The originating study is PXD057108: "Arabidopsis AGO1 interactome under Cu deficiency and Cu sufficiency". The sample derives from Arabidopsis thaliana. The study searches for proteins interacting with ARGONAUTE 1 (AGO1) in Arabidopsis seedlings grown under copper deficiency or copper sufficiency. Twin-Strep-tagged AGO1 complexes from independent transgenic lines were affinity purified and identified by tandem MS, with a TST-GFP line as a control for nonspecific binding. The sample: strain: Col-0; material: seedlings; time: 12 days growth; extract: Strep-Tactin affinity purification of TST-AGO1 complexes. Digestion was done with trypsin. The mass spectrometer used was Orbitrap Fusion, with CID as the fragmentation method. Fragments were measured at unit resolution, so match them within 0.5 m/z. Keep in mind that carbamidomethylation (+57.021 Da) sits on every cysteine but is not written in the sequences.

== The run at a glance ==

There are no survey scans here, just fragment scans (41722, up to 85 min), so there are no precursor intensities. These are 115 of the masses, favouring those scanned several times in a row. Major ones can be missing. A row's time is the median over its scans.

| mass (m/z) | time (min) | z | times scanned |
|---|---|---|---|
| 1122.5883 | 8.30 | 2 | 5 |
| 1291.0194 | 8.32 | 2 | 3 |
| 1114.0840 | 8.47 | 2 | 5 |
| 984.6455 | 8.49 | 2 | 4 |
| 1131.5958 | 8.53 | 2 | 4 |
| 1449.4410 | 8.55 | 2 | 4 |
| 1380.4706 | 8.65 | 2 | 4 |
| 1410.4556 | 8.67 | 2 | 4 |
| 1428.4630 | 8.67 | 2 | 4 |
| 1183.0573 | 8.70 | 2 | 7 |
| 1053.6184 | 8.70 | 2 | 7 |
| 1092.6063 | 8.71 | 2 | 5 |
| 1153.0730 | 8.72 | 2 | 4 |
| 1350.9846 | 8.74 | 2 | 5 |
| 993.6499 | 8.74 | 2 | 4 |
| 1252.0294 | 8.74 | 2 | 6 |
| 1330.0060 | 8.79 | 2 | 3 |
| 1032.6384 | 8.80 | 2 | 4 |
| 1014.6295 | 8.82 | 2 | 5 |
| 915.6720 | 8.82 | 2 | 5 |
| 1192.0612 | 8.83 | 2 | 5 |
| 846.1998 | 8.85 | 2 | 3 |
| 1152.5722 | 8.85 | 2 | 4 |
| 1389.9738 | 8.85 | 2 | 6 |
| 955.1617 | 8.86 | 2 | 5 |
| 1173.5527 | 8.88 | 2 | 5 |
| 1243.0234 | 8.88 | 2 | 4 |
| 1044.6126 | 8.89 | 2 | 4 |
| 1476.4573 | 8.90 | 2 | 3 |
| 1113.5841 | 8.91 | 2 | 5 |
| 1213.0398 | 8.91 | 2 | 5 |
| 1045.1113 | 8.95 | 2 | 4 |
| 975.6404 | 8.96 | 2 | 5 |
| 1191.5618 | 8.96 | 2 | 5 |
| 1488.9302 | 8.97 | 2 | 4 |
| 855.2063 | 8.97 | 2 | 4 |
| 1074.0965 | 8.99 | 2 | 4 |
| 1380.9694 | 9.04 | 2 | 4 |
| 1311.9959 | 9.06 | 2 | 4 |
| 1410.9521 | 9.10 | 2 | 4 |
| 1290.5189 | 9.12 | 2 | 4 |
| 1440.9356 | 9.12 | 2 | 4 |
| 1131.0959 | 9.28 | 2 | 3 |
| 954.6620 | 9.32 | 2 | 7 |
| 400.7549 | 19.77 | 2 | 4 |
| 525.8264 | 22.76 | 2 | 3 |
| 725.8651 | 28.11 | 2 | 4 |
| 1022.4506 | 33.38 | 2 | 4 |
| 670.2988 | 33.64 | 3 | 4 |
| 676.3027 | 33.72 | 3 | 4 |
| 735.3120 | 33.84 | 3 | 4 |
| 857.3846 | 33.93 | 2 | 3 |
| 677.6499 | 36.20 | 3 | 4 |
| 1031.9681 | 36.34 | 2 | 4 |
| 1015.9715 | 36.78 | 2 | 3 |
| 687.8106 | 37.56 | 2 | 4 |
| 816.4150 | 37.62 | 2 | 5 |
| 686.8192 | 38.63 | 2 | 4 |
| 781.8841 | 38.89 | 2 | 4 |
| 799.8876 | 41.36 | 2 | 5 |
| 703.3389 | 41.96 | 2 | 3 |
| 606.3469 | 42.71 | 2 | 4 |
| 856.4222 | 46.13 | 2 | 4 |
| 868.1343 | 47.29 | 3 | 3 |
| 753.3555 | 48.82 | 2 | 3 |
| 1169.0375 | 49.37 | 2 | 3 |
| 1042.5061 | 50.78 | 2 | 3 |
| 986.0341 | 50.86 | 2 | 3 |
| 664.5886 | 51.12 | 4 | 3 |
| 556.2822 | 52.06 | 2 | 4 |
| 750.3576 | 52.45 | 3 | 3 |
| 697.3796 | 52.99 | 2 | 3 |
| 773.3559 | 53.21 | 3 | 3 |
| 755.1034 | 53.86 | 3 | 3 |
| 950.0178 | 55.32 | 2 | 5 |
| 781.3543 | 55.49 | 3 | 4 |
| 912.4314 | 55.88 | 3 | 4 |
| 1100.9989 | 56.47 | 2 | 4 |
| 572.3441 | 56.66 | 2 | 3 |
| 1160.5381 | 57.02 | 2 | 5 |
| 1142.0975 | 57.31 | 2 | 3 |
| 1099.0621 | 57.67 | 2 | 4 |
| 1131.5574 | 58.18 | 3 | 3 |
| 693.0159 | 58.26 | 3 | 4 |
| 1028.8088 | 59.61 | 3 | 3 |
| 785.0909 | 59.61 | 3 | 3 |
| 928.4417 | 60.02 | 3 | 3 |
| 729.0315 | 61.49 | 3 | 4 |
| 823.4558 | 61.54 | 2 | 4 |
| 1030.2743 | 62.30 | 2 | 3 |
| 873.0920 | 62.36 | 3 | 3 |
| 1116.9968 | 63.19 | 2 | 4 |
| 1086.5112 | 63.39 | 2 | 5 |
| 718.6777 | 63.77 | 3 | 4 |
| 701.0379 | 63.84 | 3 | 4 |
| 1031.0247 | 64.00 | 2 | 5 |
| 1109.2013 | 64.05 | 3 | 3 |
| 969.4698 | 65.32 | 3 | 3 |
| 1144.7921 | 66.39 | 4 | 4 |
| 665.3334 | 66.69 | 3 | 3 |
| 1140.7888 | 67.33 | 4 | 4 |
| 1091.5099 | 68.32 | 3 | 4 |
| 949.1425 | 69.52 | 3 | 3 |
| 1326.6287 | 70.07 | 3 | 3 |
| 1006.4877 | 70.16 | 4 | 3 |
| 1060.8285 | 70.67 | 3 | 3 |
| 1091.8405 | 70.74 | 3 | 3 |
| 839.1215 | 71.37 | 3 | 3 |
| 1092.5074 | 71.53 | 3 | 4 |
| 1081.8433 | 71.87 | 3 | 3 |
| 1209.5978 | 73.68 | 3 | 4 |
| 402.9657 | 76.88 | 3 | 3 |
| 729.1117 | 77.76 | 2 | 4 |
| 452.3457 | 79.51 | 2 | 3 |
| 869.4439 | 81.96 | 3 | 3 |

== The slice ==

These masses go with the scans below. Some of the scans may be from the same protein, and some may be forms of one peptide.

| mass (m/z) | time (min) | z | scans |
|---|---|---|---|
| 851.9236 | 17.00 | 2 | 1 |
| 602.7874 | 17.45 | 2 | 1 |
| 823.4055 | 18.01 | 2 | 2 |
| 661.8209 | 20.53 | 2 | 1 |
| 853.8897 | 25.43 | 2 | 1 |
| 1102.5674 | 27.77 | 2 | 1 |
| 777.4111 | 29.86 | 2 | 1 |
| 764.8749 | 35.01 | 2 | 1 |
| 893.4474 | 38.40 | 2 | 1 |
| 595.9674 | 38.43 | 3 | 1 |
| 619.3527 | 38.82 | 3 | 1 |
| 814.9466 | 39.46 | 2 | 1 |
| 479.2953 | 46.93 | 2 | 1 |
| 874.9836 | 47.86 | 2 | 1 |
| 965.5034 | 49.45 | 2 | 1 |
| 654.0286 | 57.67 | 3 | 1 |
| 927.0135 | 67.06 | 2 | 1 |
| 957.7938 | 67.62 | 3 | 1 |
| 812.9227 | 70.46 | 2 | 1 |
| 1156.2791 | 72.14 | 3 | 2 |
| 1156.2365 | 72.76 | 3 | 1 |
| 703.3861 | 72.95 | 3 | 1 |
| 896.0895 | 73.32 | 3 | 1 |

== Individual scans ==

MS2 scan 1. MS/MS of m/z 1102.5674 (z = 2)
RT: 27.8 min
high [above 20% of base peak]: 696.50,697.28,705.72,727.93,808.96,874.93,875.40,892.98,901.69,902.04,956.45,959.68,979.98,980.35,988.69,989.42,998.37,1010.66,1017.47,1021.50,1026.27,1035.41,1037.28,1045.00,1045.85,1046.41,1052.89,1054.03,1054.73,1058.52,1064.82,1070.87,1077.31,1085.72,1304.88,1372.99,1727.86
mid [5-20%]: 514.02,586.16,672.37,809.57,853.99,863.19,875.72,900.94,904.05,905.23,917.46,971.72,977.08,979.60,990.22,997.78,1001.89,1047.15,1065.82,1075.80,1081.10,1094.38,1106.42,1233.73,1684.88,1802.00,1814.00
What each peak is: 1233.73 y11 | 1304.88 y12 +A | 808.96 y15²⁺ +PSQ | 900.94 y17²⁺ +PS | 979.98 y19²⁺ +SA | 1814.00 b19 | 956.45 b20²⁺ +P | 1094.38 precursor-NH3²⁺
Best match: SASSAPSPSQAKPSSEKVSPFK
How sure: good
From: AT3g56130/F18O21_90 (BLP3, Q93W03)

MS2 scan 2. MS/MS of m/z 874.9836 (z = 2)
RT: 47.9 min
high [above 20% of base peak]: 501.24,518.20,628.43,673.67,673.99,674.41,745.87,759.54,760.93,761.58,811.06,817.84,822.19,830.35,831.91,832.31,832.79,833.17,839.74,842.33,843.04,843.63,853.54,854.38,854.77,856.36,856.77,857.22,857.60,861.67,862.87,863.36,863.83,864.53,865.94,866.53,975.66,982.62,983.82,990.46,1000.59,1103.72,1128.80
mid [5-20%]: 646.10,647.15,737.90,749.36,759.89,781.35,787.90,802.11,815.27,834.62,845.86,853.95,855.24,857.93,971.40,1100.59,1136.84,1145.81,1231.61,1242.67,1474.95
What each peak is: 518.20 y5 | 759.54 y7 +LK | 1000.59 y9 +QI | 1128.80 y10 +K | 673.99 y12²⁺ +AF | 749.36 b7 | 990.46 b9 +QI | 1103.72 b10 +L | 1474.95 b13 +KNE | 802.11 b15²⁺ +GA | 628.43 y6-H2O | 982.62 y9-H2O | 865.94 precursor-H2O²⁺
Best match: SSLDAFKQILKNEGAK
How sure: firm
From: ADP,ATP carrier protein 1, mitochondrial (AAC1, P31167)

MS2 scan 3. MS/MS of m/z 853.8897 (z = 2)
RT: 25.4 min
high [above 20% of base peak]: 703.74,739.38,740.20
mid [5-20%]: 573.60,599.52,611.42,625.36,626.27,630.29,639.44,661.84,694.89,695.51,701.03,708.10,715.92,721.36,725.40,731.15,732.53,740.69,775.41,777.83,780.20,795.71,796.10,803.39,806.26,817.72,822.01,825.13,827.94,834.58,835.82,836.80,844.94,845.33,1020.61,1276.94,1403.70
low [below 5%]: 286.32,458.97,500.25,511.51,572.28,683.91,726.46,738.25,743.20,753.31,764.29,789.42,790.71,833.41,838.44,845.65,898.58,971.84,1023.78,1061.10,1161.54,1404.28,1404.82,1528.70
What each peak is: 732.53 y6 | 639.44 y10²⁺ | 703.74 y11²⁺ +E | 1161.54 b10 | 1403.70 b12 +IE | 694.89 y11-H2O²⁺ | 844.94 precursor-H2O²⁺
Best match: GKDEEEMRGEIEER
How sure: good
From: Histone-binding protein MSI1 (MSI1, O22467)

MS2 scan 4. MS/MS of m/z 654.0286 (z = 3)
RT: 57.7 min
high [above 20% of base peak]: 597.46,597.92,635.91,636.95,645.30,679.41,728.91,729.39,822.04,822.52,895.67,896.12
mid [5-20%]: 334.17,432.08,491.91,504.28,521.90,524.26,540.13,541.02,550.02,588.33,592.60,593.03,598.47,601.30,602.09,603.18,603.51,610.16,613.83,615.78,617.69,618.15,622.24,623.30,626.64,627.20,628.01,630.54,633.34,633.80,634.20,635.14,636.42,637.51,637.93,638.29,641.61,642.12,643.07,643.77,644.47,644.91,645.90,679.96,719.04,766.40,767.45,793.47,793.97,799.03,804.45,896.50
What each peak is: 491.91 y9²⁺ | 597.92 y11²⁺ +PD | 679.41 y12²⁺ +Y | 728.91 y13²⁺ +V | 793.47 y14²⁺ +E | 822.04 y15²⁺ +G | 895.67 y16²⁺ +F | 597.46 y16³⁺ | 504.28 b5 | 603.18 b6 +V | 766.40 b7 +Y | 630.54 y6 or y17³⁺ | 767.45 b7+i
Best match: AVFGEVYPDPVRVVSIGR
How sure: firm
From: Alanine--tRNA ligase (ALATS, P36428)

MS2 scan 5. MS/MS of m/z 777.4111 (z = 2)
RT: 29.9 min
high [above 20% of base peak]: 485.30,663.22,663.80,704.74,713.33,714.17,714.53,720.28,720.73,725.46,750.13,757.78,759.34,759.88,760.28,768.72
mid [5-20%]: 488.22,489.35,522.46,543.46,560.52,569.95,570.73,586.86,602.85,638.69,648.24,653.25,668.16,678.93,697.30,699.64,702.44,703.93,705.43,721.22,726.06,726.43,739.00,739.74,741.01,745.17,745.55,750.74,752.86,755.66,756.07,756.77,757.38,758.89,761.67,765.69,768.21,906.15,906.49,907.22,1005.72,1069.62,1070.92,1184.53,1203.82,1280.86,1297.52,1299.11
What each peak is: 560.52 y5 | 906.49 y8 +SMQ | 1069.62 y9 +Y | 1184.53 y10 +D | 1297.52 y11 +I | 713.33 y12²⁺ +K | 485.30 b4 | 648.24 b5 +Y | 543.46 y5-NH3 | 1203.82 b10-H2O | 768.72 precursor-H2O²⁺
Best match: KKIDYSMQLNASR
How sure: firm
From: V-type proton ATPase subunit E1 (VHA-E1, Q39258) (or a close relative)

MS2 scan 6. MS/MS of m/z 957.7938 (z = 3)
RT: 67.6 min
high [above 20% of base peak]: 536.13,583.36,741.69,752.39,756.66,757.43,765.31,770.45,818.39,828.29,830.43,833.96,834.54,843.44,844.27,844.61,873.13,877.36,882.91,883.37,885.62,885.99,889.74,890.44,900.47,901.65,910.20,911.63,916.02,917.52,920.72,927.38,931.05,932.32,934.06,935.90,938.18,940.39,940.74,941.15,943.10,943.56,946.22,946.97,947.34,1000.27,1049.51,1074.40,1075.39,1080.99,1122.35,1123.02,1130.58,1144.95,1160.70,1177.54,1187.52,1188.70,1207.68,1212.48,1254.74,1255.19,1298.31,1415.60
What each peak is: 583.36 y5 | 757.43 y7 +SS | 828.29 y8 +A | 1074.40 y10 +DM | 1187.52 y11 +L | 1144.95 b25²⁺
Best match: GKGGLASGQGTDASQVQAALDMASSFASMK
How sure: good
From: Alanine--tRNA ligase (ALATS, P36428)

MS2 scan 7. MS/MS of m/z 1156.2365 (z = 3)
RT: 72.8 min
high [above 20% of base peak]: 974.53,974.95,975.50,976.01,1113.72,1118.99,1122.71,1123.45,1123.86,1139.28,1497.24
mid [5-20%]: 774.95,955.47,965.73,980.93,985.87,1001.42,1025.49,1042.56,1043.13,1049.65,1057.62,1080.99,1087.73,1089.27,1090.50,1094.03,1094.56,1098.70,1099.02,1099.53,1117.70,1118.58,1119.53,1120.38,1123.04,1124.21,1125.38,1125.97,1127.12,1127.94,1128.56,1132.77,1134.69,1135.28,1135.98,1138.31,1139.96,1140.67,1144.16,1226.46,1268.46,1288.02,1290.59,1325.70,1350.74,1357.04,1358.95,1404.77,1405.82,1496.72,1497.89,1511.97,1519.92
What each peak is: no assignments
Best match: unassigned

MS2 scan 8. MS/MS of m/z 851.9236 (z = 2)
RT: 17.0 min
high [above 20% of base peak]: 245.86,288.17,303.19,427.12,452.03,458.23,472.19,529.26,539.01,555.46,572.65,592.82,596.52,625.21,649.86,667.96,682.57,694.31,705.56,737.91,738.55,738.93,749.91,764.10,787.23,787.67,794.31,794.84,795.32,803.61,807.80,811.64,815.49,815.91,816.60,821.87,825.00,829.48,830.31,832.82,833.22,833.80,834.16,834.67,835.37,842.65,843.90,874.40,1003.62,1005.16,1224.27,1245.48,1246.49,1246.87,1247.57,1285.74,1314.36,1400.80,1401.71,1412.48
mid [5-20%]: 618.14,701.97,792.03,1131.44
What each peak is: 303.19 y2 +KR | 803.61 y6 | 874.40 y7 +A | 1003.62 y8 +E | 1245.48 y10 +NK | 458.23 b5 | 829.48 b8 +NKE | 1285.74 b12 | 1400.80 b13 +D | 288.17 a3 | 1401.71 b13+i
Best match: SVEAANKEAQEQDKR
How sure: firm
From: Transmembrane protein (C24_LOCUS15394, A0A5S9XJV4)

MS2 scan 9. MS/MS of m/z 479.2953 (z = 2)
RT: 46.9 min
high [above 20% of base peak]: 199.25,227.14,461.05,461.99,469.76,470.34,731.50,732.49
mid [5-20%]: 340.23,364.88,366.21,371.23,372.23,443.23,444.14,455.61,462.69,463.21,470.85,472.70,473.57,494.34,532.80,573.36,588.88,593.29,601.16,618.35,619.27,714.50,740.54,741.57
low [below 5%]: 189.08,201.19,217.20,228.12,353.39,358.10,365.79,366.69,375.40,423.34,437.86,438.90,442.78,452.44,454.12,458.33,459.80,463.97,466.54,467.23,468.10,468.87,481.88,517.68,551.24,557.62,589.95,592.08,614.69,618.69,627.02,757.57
What each peak is: 618.35 y5 | 731.50 y6 +I | 366.21 y6²⁺ | 227.14 b2 +LL | 340.23 b3 +I | 423.34 b4-H2O | 199.25 a2 | 470.34 precursor-H2O²⁺ | 732.49 y6+i
Best match: LLITCLPK
How sure: firm
From: Putative MO25-like protein At5g47540 (At5g47540, Q9FGK3)

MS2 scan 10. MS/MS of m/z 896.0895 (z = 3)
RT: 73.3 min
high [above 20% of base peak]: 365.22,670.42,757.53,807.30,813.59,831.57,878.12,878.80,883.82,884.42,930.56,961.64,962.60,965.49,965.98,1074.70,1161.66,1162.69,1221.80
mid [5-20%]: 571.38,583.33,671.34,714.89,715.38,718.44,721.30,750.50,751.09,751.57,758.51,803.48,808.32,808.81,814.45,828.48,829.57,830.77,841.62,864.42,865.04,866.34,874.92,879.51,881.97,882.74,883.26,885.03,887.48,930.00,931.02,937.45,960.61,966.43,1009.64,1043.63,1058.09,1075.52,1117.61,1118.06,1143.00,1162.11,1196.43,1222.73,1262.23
Compared with scan 6, this peptide measures about 185.11 Da lighter. The peaks in common include that scan's y5, y7, y8 and y10.
What each peak is: 365.22 y3 +SMK | 583.33 y5 +FA | 670.42 y6 +S | 757.53 y7 +S | 828.48 y8 +A | 1074.70 y10 +DM | 571.38 b7 | 714.89 b16²⁺ | 750.50 b17²⁺ +A | 864.42 b19²⁺ +LD | 930.00 b20²⁺ +M | 965.49 b21²⁺ +A | 1161.66 b25²⁺ | 887.48 a11 | 671.34 y6+i | 758.51 y7+i | 829.57 y8+i | 1075.52 y10+i
Best match: GGLASGQGTDASQVQAALDMASSFASMK
How sure: good
From: Alanine--tRNA ligase (ALATS, P36428)

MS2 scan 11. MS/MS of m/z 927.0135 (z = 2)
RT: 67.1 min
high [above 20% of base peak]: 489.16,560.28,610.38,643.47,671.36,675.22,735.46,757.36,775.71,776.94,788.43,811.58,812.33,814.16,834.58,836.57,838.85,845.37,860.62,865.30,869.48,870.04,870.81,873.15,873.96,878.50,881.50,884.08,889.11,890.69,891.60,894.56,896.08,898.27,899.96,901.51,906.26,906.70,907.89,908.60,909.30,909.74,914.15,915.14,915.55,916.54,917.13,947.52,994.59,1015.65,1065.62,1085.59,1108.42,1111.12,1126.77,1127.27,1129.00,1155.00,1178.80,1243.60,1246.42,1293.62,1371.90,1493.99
What each peak is: 489.16 y4 | 560.28 y5 +A | 675.22 y6 +D | 788.43 y7 +L | 901.51 y8 +L | 1015.65 y9 +N | 1243.60 y11 +DL | 1371.90 y13 +GA | 757.36 y15²⁺ +AA | 814.16 y16²⁺ +L | 610.38 b7 | 1065.62 b11 | 1178.80 b12 +L | 1293.62 b13 +D | 1493.99 b15 +AE
Best match: LLLAAGADLNLLDAEGQR
How sure: firm
From: Zinc finger CCCH domain-containing protein 30 (At2g41900, P93755)

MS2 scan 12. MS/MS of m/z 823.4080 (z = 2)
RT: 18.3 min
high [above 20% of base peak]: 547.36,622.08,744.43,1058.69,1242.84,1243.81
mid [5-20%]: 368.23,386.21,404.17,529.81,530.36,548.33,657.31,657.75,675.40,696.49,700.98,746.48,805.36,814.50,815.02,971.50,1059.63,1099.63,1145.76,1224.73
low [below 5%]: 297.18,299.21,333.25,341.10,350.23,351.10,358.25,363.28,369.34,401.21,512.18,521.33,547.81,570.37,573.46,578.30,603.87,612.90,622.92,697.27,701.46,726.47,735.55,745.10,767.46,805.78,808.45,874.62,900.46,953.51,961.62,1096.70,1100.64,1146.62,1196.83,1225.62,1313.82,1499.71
Compared with scan 1, the neutral mass is about 558.32 Da lighter. Moved by the same mass, divided by the ion's charge: scan 1's y11 to 675.40 (y6 here), y12 to 746.48 (y7 here), y15²⁺ to 529.81 (y10²⁺ here), y17²⁺ to 622.08 (y12²⁺ here), y19²⁺ to 700.98 (y14²⁺ here).
What each peak is: 363.28 y3 +SEK | 547.36 y5 +PS | 675.40 y6 +K | 746.48 y7 +A | 874.62 y8 +Q | 961.62 y9 +S | 1058.69 y10 +P | 529.81 y10²⁺ | 1145.76 y11 +S | 573.46 y11²⁺ | 1242.84 y12 +P | 622.08 y12²⁺ | 1313.82 y13 +A | 657.75 y13²⁺ | 700.98 y14²⁺ +S | 333.25 b4 | 404.17 b5 +A | 900.46 b10 | 971.50 b11 +A | 1099.63 b12 +K | 1499.71 b16 | 530.36 y5-NH3 | 1224.73 y12-H2O | 386.21 b5-H2O | 570.37 b7-H2O | 953.51 b11-H2O | 744.43 y15²⁺ or a9 | 814.50 precursor-H2O²⁺ | 1059.63 y10+i | 1100.64 b12+i | 1146.62 y11+i | 1243.81 y12+i
Best match: SASSAPSPSQAKPSSEK
How sure: firm
From: AT3g56130/F18O21_90 (BLP3, Q93W03)

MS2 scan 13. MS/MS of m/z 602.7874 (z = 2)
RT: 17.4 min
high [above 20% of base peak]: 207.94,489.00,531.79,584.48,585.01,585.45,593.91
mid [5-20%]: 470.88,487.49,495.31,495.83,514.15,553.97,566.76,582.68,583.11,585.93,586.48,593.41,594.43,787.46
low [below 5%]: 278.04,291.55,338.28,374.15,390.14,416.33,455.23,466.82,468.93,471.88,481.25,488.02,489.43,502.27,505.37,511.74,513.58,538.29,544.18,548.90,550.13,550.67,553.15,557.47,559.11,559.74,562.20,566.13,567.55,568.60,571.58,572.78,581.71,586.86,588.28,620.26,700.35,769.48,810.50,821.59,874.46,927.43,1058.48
What each peak is: 278.04 y2 +MK | 514.15 y4 +HV | 700.35 y6 +GE | 787.46 y7 +S | 874.46 y8 +S | 531.79 y10²⁺ +TS | 505.37 b6 | 562.20 b7 +G | 927.43 b10 +EHV | 1058.48 b11 +M | 544.18 b7-H2O | 390.14 a5 | 593.91 precursor-H2O²⁺
Best match: AATSSSGEHVMK
How sure: firm
From: Zinc finger CCCH domain-containing protein 30 (At2g41900, P93755)

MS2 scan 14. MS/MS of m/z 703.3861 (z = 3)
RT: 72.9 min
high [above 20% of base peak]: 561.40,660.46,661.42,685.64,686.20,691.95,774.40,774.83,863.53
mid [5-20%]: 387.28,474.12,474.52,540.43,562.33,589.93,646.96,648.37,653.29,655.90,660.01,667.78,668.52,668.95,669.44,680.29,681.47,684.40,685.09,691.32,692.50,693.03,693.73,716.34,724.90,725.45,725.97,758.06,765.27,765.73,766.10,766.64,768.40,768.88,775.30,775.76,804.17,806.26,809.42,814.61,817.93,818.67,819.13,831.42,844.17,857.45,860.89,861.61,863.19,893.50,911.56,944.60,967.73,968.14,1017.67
What each peak is: 387.28 y3 +VIR | 474.52 y4 +S | 561.40 y5 +S | 660.46 y6 +V | 944.60 y9 +NGL | 648.37 y12²⁺ +GFF | 684.40 b6 | 1017.67 b9 +EGF | 668.52 b12²⁺ +FNG | 724.90 b13²⁺ +L | 774.40 b14²⁺ +V | 817.93 b15²⁺ +S | 861.61 b16²⁺ +S | 967.73 b18²⁺ +VI | 562.33 y5+i | 661.42 y6+i
Best match: EILKAEEGFFNGLVSSVIR
How sure: firm
From: Alanine--tRNA ligase (ALATS, P36428)

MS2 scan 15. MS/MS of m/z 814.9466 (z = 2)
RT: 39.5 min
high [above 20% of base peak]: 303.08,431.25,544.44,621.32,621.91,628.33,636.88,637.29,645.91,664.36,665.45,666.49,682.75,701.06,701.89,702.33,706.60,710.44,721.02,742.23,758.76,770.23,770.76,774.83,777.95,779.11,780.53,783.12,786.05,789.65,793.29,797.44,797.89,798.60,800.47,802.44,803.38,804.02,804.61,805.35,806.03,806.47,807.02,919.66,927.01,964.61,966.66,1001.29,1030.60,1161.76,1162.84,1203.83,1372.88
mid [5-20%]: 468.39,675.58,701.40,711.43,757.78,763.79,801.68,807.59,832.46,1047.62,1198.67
What each peak is: 303.08 y3 +AGR | 431.25 y4 +K | 544.44 y5 +L | 675.58 y6 +M | 804.61 y7 +E | 919.66 y8 +D | 1047.62 y9 +Q | 1161.76 y10 +N | 701.89 y12²⁺ +IQ | 758.76 y13²⁺ +L | 468.39 b4 | 710.44 b6 +NQ | 1198.67 b10 | 797.44 a7 | 806.03 precursor-H2O²⁺ | 1162.84 y10+i
Best match: LLIQNQDEMLKAGR
How sure: tentative
Runners-up: LLIQNQDEMIKAGR, tentative
From: ADP,ATP carrier protein 1, mitochondrial (AAC1, P31167) (or a close relative)

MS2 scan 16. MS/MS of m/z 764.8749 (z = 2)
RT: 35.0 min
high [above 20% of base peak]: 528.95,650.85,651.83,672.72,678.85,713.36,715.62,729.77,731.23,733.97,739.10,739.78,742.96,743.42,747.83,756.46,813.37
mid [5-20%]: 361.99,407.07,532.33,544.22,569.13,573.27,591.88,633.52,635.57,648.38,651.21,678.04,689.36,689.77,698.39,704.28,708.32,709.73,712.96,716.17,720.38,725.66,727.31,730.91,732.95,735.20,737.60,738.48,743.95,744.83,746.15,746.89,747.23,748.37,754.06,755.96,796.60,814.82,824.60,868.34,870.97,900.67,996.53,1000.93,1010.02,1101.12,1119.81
What each peak is: 715.62 b8 | 633.52 y5-H2O | 796.60 y6-H2O | 678.04 y12²⁺ or b13²⁺ | 755.96 precursor-H2O²⁺
Best match: SSGRGRGGYGYQQR
How sure: good
From: Putative retroelement pol polyprotein (At2g05390, Q9SHT5)

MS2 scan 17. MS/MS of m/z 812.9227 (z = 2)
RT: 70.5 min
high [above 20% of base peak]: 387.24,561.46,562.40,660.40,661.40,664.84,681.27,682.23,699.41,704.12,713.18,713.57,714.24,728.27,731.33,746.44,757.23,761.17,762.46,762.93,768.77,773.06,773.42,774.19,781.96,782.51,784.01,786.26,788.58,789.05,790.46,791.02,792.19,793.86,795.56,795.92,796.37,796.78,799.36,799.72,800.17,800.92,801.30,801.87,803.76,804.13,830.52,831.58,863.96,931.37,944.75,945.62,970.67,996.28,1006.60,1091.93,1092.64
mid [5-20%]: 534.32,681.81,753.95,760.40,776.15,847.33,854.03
Against scan 14, this peptide measures about 483.31 Da lighter. Recurring here: scan 14's y5, y6 and y9. Shifted by that mass: that scan's b9 to 534.32 (b5 here).
What each peak is: 561.46 y5 | 660.40 y6 +V | 773.42 y7 +L | 830.52 y8 +G | 944.75 y9 +N | 1091.93 y10 +F | 713.18 y13²⁺ +EGF | 534.32 b5 | 681.27 b6 +F | 795.56 b7 +N | 387.24 b4 or y3 | 803.76 precursor-H2O²⁺ | 562.40 y5+i | 831.58 y8+i
Best match: AEEGFFNGLVSSVIR
How sure: firm
From: Alanine--tRNA ligase (ALATS, P36428)

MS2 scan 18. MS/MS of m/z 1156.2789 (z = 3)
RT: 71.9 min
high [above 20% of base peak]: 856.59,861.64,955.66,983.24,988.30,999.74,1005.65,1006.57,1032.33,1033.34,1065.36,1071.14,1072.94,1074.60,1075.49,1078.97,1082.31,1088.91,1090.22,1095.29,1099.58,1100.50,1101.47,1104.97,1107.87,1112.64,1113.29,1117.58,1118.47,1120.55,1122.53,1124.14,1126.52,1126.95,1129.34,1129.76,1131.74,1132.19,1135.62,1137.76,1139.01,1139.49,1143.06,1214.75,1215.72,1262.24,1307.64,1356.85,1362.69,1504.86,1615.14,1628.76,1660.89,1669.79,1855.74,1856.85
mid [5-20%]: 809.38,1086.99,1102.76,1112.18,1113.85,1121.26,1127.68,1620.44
What each peak is: 1117.58 y11 | 1214.75 y12 +P | 1362.69 y26²⁺ | 1032.33 y29³⁺ +IKE | 1113.29 y32³⁺ +GDA | 1005.65 b19²⁺ | 1126.95 b21²⁺ +EL | 1122.53 b11-H2O
Best match: EGDAIKEGQVIGYLHQLGTELPVTSDVAGEVLK isolated at M+1
How sure: tentative
Runners-up: EGDAIKEGQVIGYLHQ[+0.9840]LGTELPVTSDVAGEVLK, speculative
From: AT3g56130/F18O21_90 (BLP3, Q93W03), if the peptide is right

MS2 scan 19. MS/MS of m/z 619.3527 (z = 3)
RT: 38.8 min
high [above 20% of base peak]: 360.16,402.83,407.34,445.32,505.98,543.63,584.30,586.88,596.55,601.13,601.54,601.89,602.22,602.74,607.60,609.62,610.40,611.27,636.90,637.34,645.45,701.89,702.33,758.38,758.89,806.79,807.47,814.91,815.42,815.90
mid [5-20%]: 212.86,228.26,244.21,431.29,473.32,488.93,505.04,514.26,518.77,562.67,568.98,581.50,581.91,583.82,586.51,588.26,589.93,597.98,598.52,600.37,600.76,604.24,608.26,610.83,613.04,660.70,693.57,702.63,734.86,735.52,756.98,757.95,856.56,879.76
What each peak is: 431.29 y4 | 402.83 y7²⁺ +EML | 581.50 y10²⁺ +NQD | 645.45 y11²⁺ +Q | 701.89 y12²⁺ +I | 758.38 y13²⁺ +L | 505.98 y13³⁺ | 814.91 y14²⁺ +L | 228.26 b2 +VK
Best match: VKLLIQNQDEMLKAGR
How sure: tentative
Runners-up: VKLLIQNQDEMIKAGR, tentative
From: ADP,ATP carrier protein 1, mitochondrial (AAC1, P31167) (or a close relative)

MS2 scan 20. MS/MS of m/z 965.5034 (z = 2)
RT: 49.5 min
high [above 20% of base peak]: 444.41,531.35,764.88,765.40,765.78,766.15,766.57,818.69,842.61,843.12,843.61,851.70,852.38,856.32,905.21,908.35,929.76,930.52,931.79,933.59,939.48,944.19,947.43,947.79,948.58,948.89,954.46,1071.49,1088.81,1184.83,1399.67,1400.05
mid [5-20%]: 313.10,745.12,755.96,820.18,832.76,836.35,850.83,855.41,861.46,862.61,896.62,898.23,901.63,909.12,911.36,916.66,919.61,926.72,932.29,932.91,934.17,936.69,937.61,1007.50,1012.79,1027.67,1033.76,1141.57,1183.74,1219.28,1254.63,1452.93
What each peak is: 444.41 y4 | 842.61 y8 | 1183.74 y11 +NVQ | 852.38 y16²⁺ | 861.46 b8 | 1088.81 b10 +VQ | 531.35 b5 or y5 | 1400.05 y13 or b13
Best match: NIM[+15.9949]GVESNVQPLTSPLSK
How sure: firm
From: Similarity to transcription regulator (Q9FK48)

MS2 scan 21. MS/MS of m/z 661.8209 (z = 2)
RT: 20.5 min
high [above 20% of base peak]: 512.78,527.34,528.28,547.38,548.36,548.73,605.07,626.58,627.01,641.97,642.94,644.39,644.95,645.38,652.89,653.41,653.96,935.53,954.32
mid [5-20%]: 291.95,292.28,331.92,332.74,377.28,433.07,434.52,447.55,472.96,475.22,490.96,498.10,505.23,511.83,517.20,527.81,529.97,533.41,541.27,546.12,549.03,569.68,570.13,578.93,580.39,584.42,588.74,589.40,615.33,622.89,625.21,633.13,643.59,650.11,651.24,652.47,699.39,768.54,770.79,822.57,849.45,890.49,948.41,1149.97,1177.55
What each peak is: 433.07 y5 | 546.12 y6 +I | 935.53 y10 | 605.07 y13²⁺ +TTA | 475.22 b5 | 890.49 b9 | 528.28 y6-H2O | 652.89 precursor-H2O²⁺
Best match: NTTASTSNISGGGR
How sure: good
From: Probable transcriptional regulator SLK1 (SLK1, Q0WVM7) (or a close relative)

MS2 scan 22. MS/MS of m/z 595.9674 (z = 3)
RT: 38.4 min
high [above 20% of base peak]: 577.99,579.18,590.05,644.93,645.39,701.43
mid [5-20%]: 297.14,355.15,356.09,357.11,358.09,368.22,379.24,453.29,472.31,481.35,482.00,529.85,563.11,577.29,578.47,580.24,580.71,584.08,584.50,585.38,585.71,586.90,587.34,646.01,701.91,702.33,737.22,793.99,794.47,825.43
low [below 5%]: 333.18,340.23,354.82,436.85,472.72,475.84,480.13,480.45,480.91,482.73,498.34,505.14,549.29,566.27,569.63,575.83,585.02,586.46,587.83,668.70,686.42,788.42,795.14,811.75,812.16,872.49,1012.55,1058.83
What each peak is: 872.49 y8 | 472.31 y9²⁺ +A | 701.43 y13²⁺ | 793.99 y16²⁺ +GGA | 297.14 b4-NH3 | 368.22 b5-NH3 | 579.18 b7-H2O | 357.11 a5 | 481.35 y4-NH3 or b6-NH3 | 529.85 y10²⁺ or y16³⁺ | 644.93 y12²⁺ or b14²⁺ | 590.05 precursor-H2O³⁺ | 580.24 b7-H2O+i
Best match: QAGGAIVMDADATSTLHK
How sure: firm
From: Alanine--tRNA ligase (ALATS, P36428)

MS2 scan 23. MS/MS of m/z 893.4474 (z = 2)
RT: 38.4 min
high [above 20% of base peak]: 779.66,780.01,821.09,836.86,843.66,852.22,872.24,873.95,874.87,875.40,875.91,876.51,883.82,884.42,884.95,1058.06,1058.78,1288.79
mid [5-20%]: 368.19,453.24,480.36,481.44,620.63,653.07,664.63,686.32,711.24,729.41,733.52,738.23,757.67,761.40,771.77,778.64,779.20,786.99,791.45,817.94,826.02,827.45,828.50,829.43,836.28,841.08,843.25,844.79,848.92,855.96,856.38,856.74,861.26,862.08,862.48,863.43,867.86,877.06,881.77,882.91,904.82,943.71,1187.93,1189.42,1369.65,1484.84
What each peak is: 686.32 y6 | 757.67 y7 +A | 943.71 y9 +AD | 1058.78 y10 +D | 843.66 b9 | 368.19 b5-NH3 | 1484.84 b16-H2O | 480.36 b6-H2O or y4-H2O | 1288.79 y12 or b14 | 844.79 b9+i
Best match: QAGGAIVMDADATSTLHK
How sure: good
From: Alanine--tRNA ligase (ALATS, P36428)

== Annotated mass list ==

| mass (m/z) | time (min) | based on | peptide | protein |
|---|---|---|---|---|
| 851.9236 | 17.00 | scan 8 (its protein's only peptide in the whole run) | SVEAANKEAQEQDKR | Transmembrane protein (A0A5S9XJV4) (rests on one peptide) |
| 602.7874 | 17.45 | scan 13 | AATSSSGEHVMK | At2g41900 |
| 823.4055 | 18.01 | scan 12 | SASSAPSPSQAKPSSEK | BLP3 |
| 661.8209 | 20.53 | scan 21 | NTTASTSNISGGGR | SLK1 (or a close relative) |
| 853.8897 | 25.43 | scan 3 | GKDEEEMRGEIEER | MSI1 |
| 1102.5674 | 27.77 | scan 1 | SASSAPSPSQAKPSSEKVSPFK | BLP3 |
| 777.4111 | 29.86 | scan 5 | KKIDYSMQLNASR | VHA-E1 (or a close relative) |
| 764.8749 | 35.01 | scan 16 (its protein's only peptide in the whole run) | SSGRGRGGYGYQQR | Putative retroelement pol polyprotein (Q9SHT5) (rests on one peptide) |
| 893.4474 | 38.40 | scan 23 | QAGGAIVMDADATSTLHK | ALATS |
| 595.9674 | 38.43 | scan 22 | QAGGAIVMDADATSTLHK | ALATS |
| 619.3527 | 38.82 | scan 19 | VKLLIQNQDEMLKAGR (I or L uncertain) | AAC1 (or a close relative) |
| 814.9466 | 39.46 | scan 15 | LLIQNQDEMLKAGR (I or L uncertain) | AAC1 (or a close relative) |
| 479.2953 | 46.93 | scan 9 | LLITCLPK | At5g47540 |
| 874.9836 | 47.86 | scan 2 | SSLDAFKQILKNEGAK | AAC1 |
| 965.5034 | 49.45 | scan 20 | NIM[+15.9949]GVESNVQPLTSPLSK | Similarity to transcription regulator (Q9FK48) |
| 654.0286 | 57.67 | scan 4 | AVFGEVYPDPVRVVSIGR | ALATS |
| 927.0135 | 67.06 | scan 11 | LLLAAGADLNLLDAEGQR | At2g41900 |
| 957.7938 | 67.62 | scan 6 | GKGGLASGQGTDASQVQAALDMASSFASMK | ALATS |
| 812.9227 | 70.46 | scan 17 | AEEGFFNGLVSSVIR | ALATS |
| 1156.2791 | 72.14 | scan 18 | EGDAIKEGQVIGYLHQLGTELPVTSDVAGEVLK isolated at M+1 (only a guess) | BLP3, if the peptide is right |
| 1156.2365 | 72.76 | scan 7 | unknown | - |
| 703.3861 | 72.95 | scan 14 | EILKAEEGFFNGLVSSVIR | ALATS |
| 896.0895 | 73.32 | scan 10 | GGLASGQGTDASQVQAALDMASSFASMK | ALATS |

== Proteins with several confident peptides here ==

- Scans 1 and 12: 2 peptides of AT3g56130/F18O21_90 (BLP3, Q93W03). These scans cover residues 151-172 of its 281 residues. Scan 18 may belong here too.
- Scans 2, 15 and 19: 3 peptides of ADP,ATP carrier protein 1, mitochondrial (AAC1, P31167). These scans cover residues 104-119 and 326-341 of its 381 residues. 2 of the peptides could also come from a close relative.
- Scans 4, 6, 10, 14, 17, 22 and 23: 6 peptides of Alanine--tRNA ligase (ALATS, P36428). These scans cover residues 390-408, 511-528, 726-743 and 972-1001 of its 1003 residues.
- Scans 11 and 13: 2 peptides of Zinc finger CCCH domain-containing protein 30 (At2g41900, P93755). These scans cover residues 147-164 and 674-685 of its 716 residues.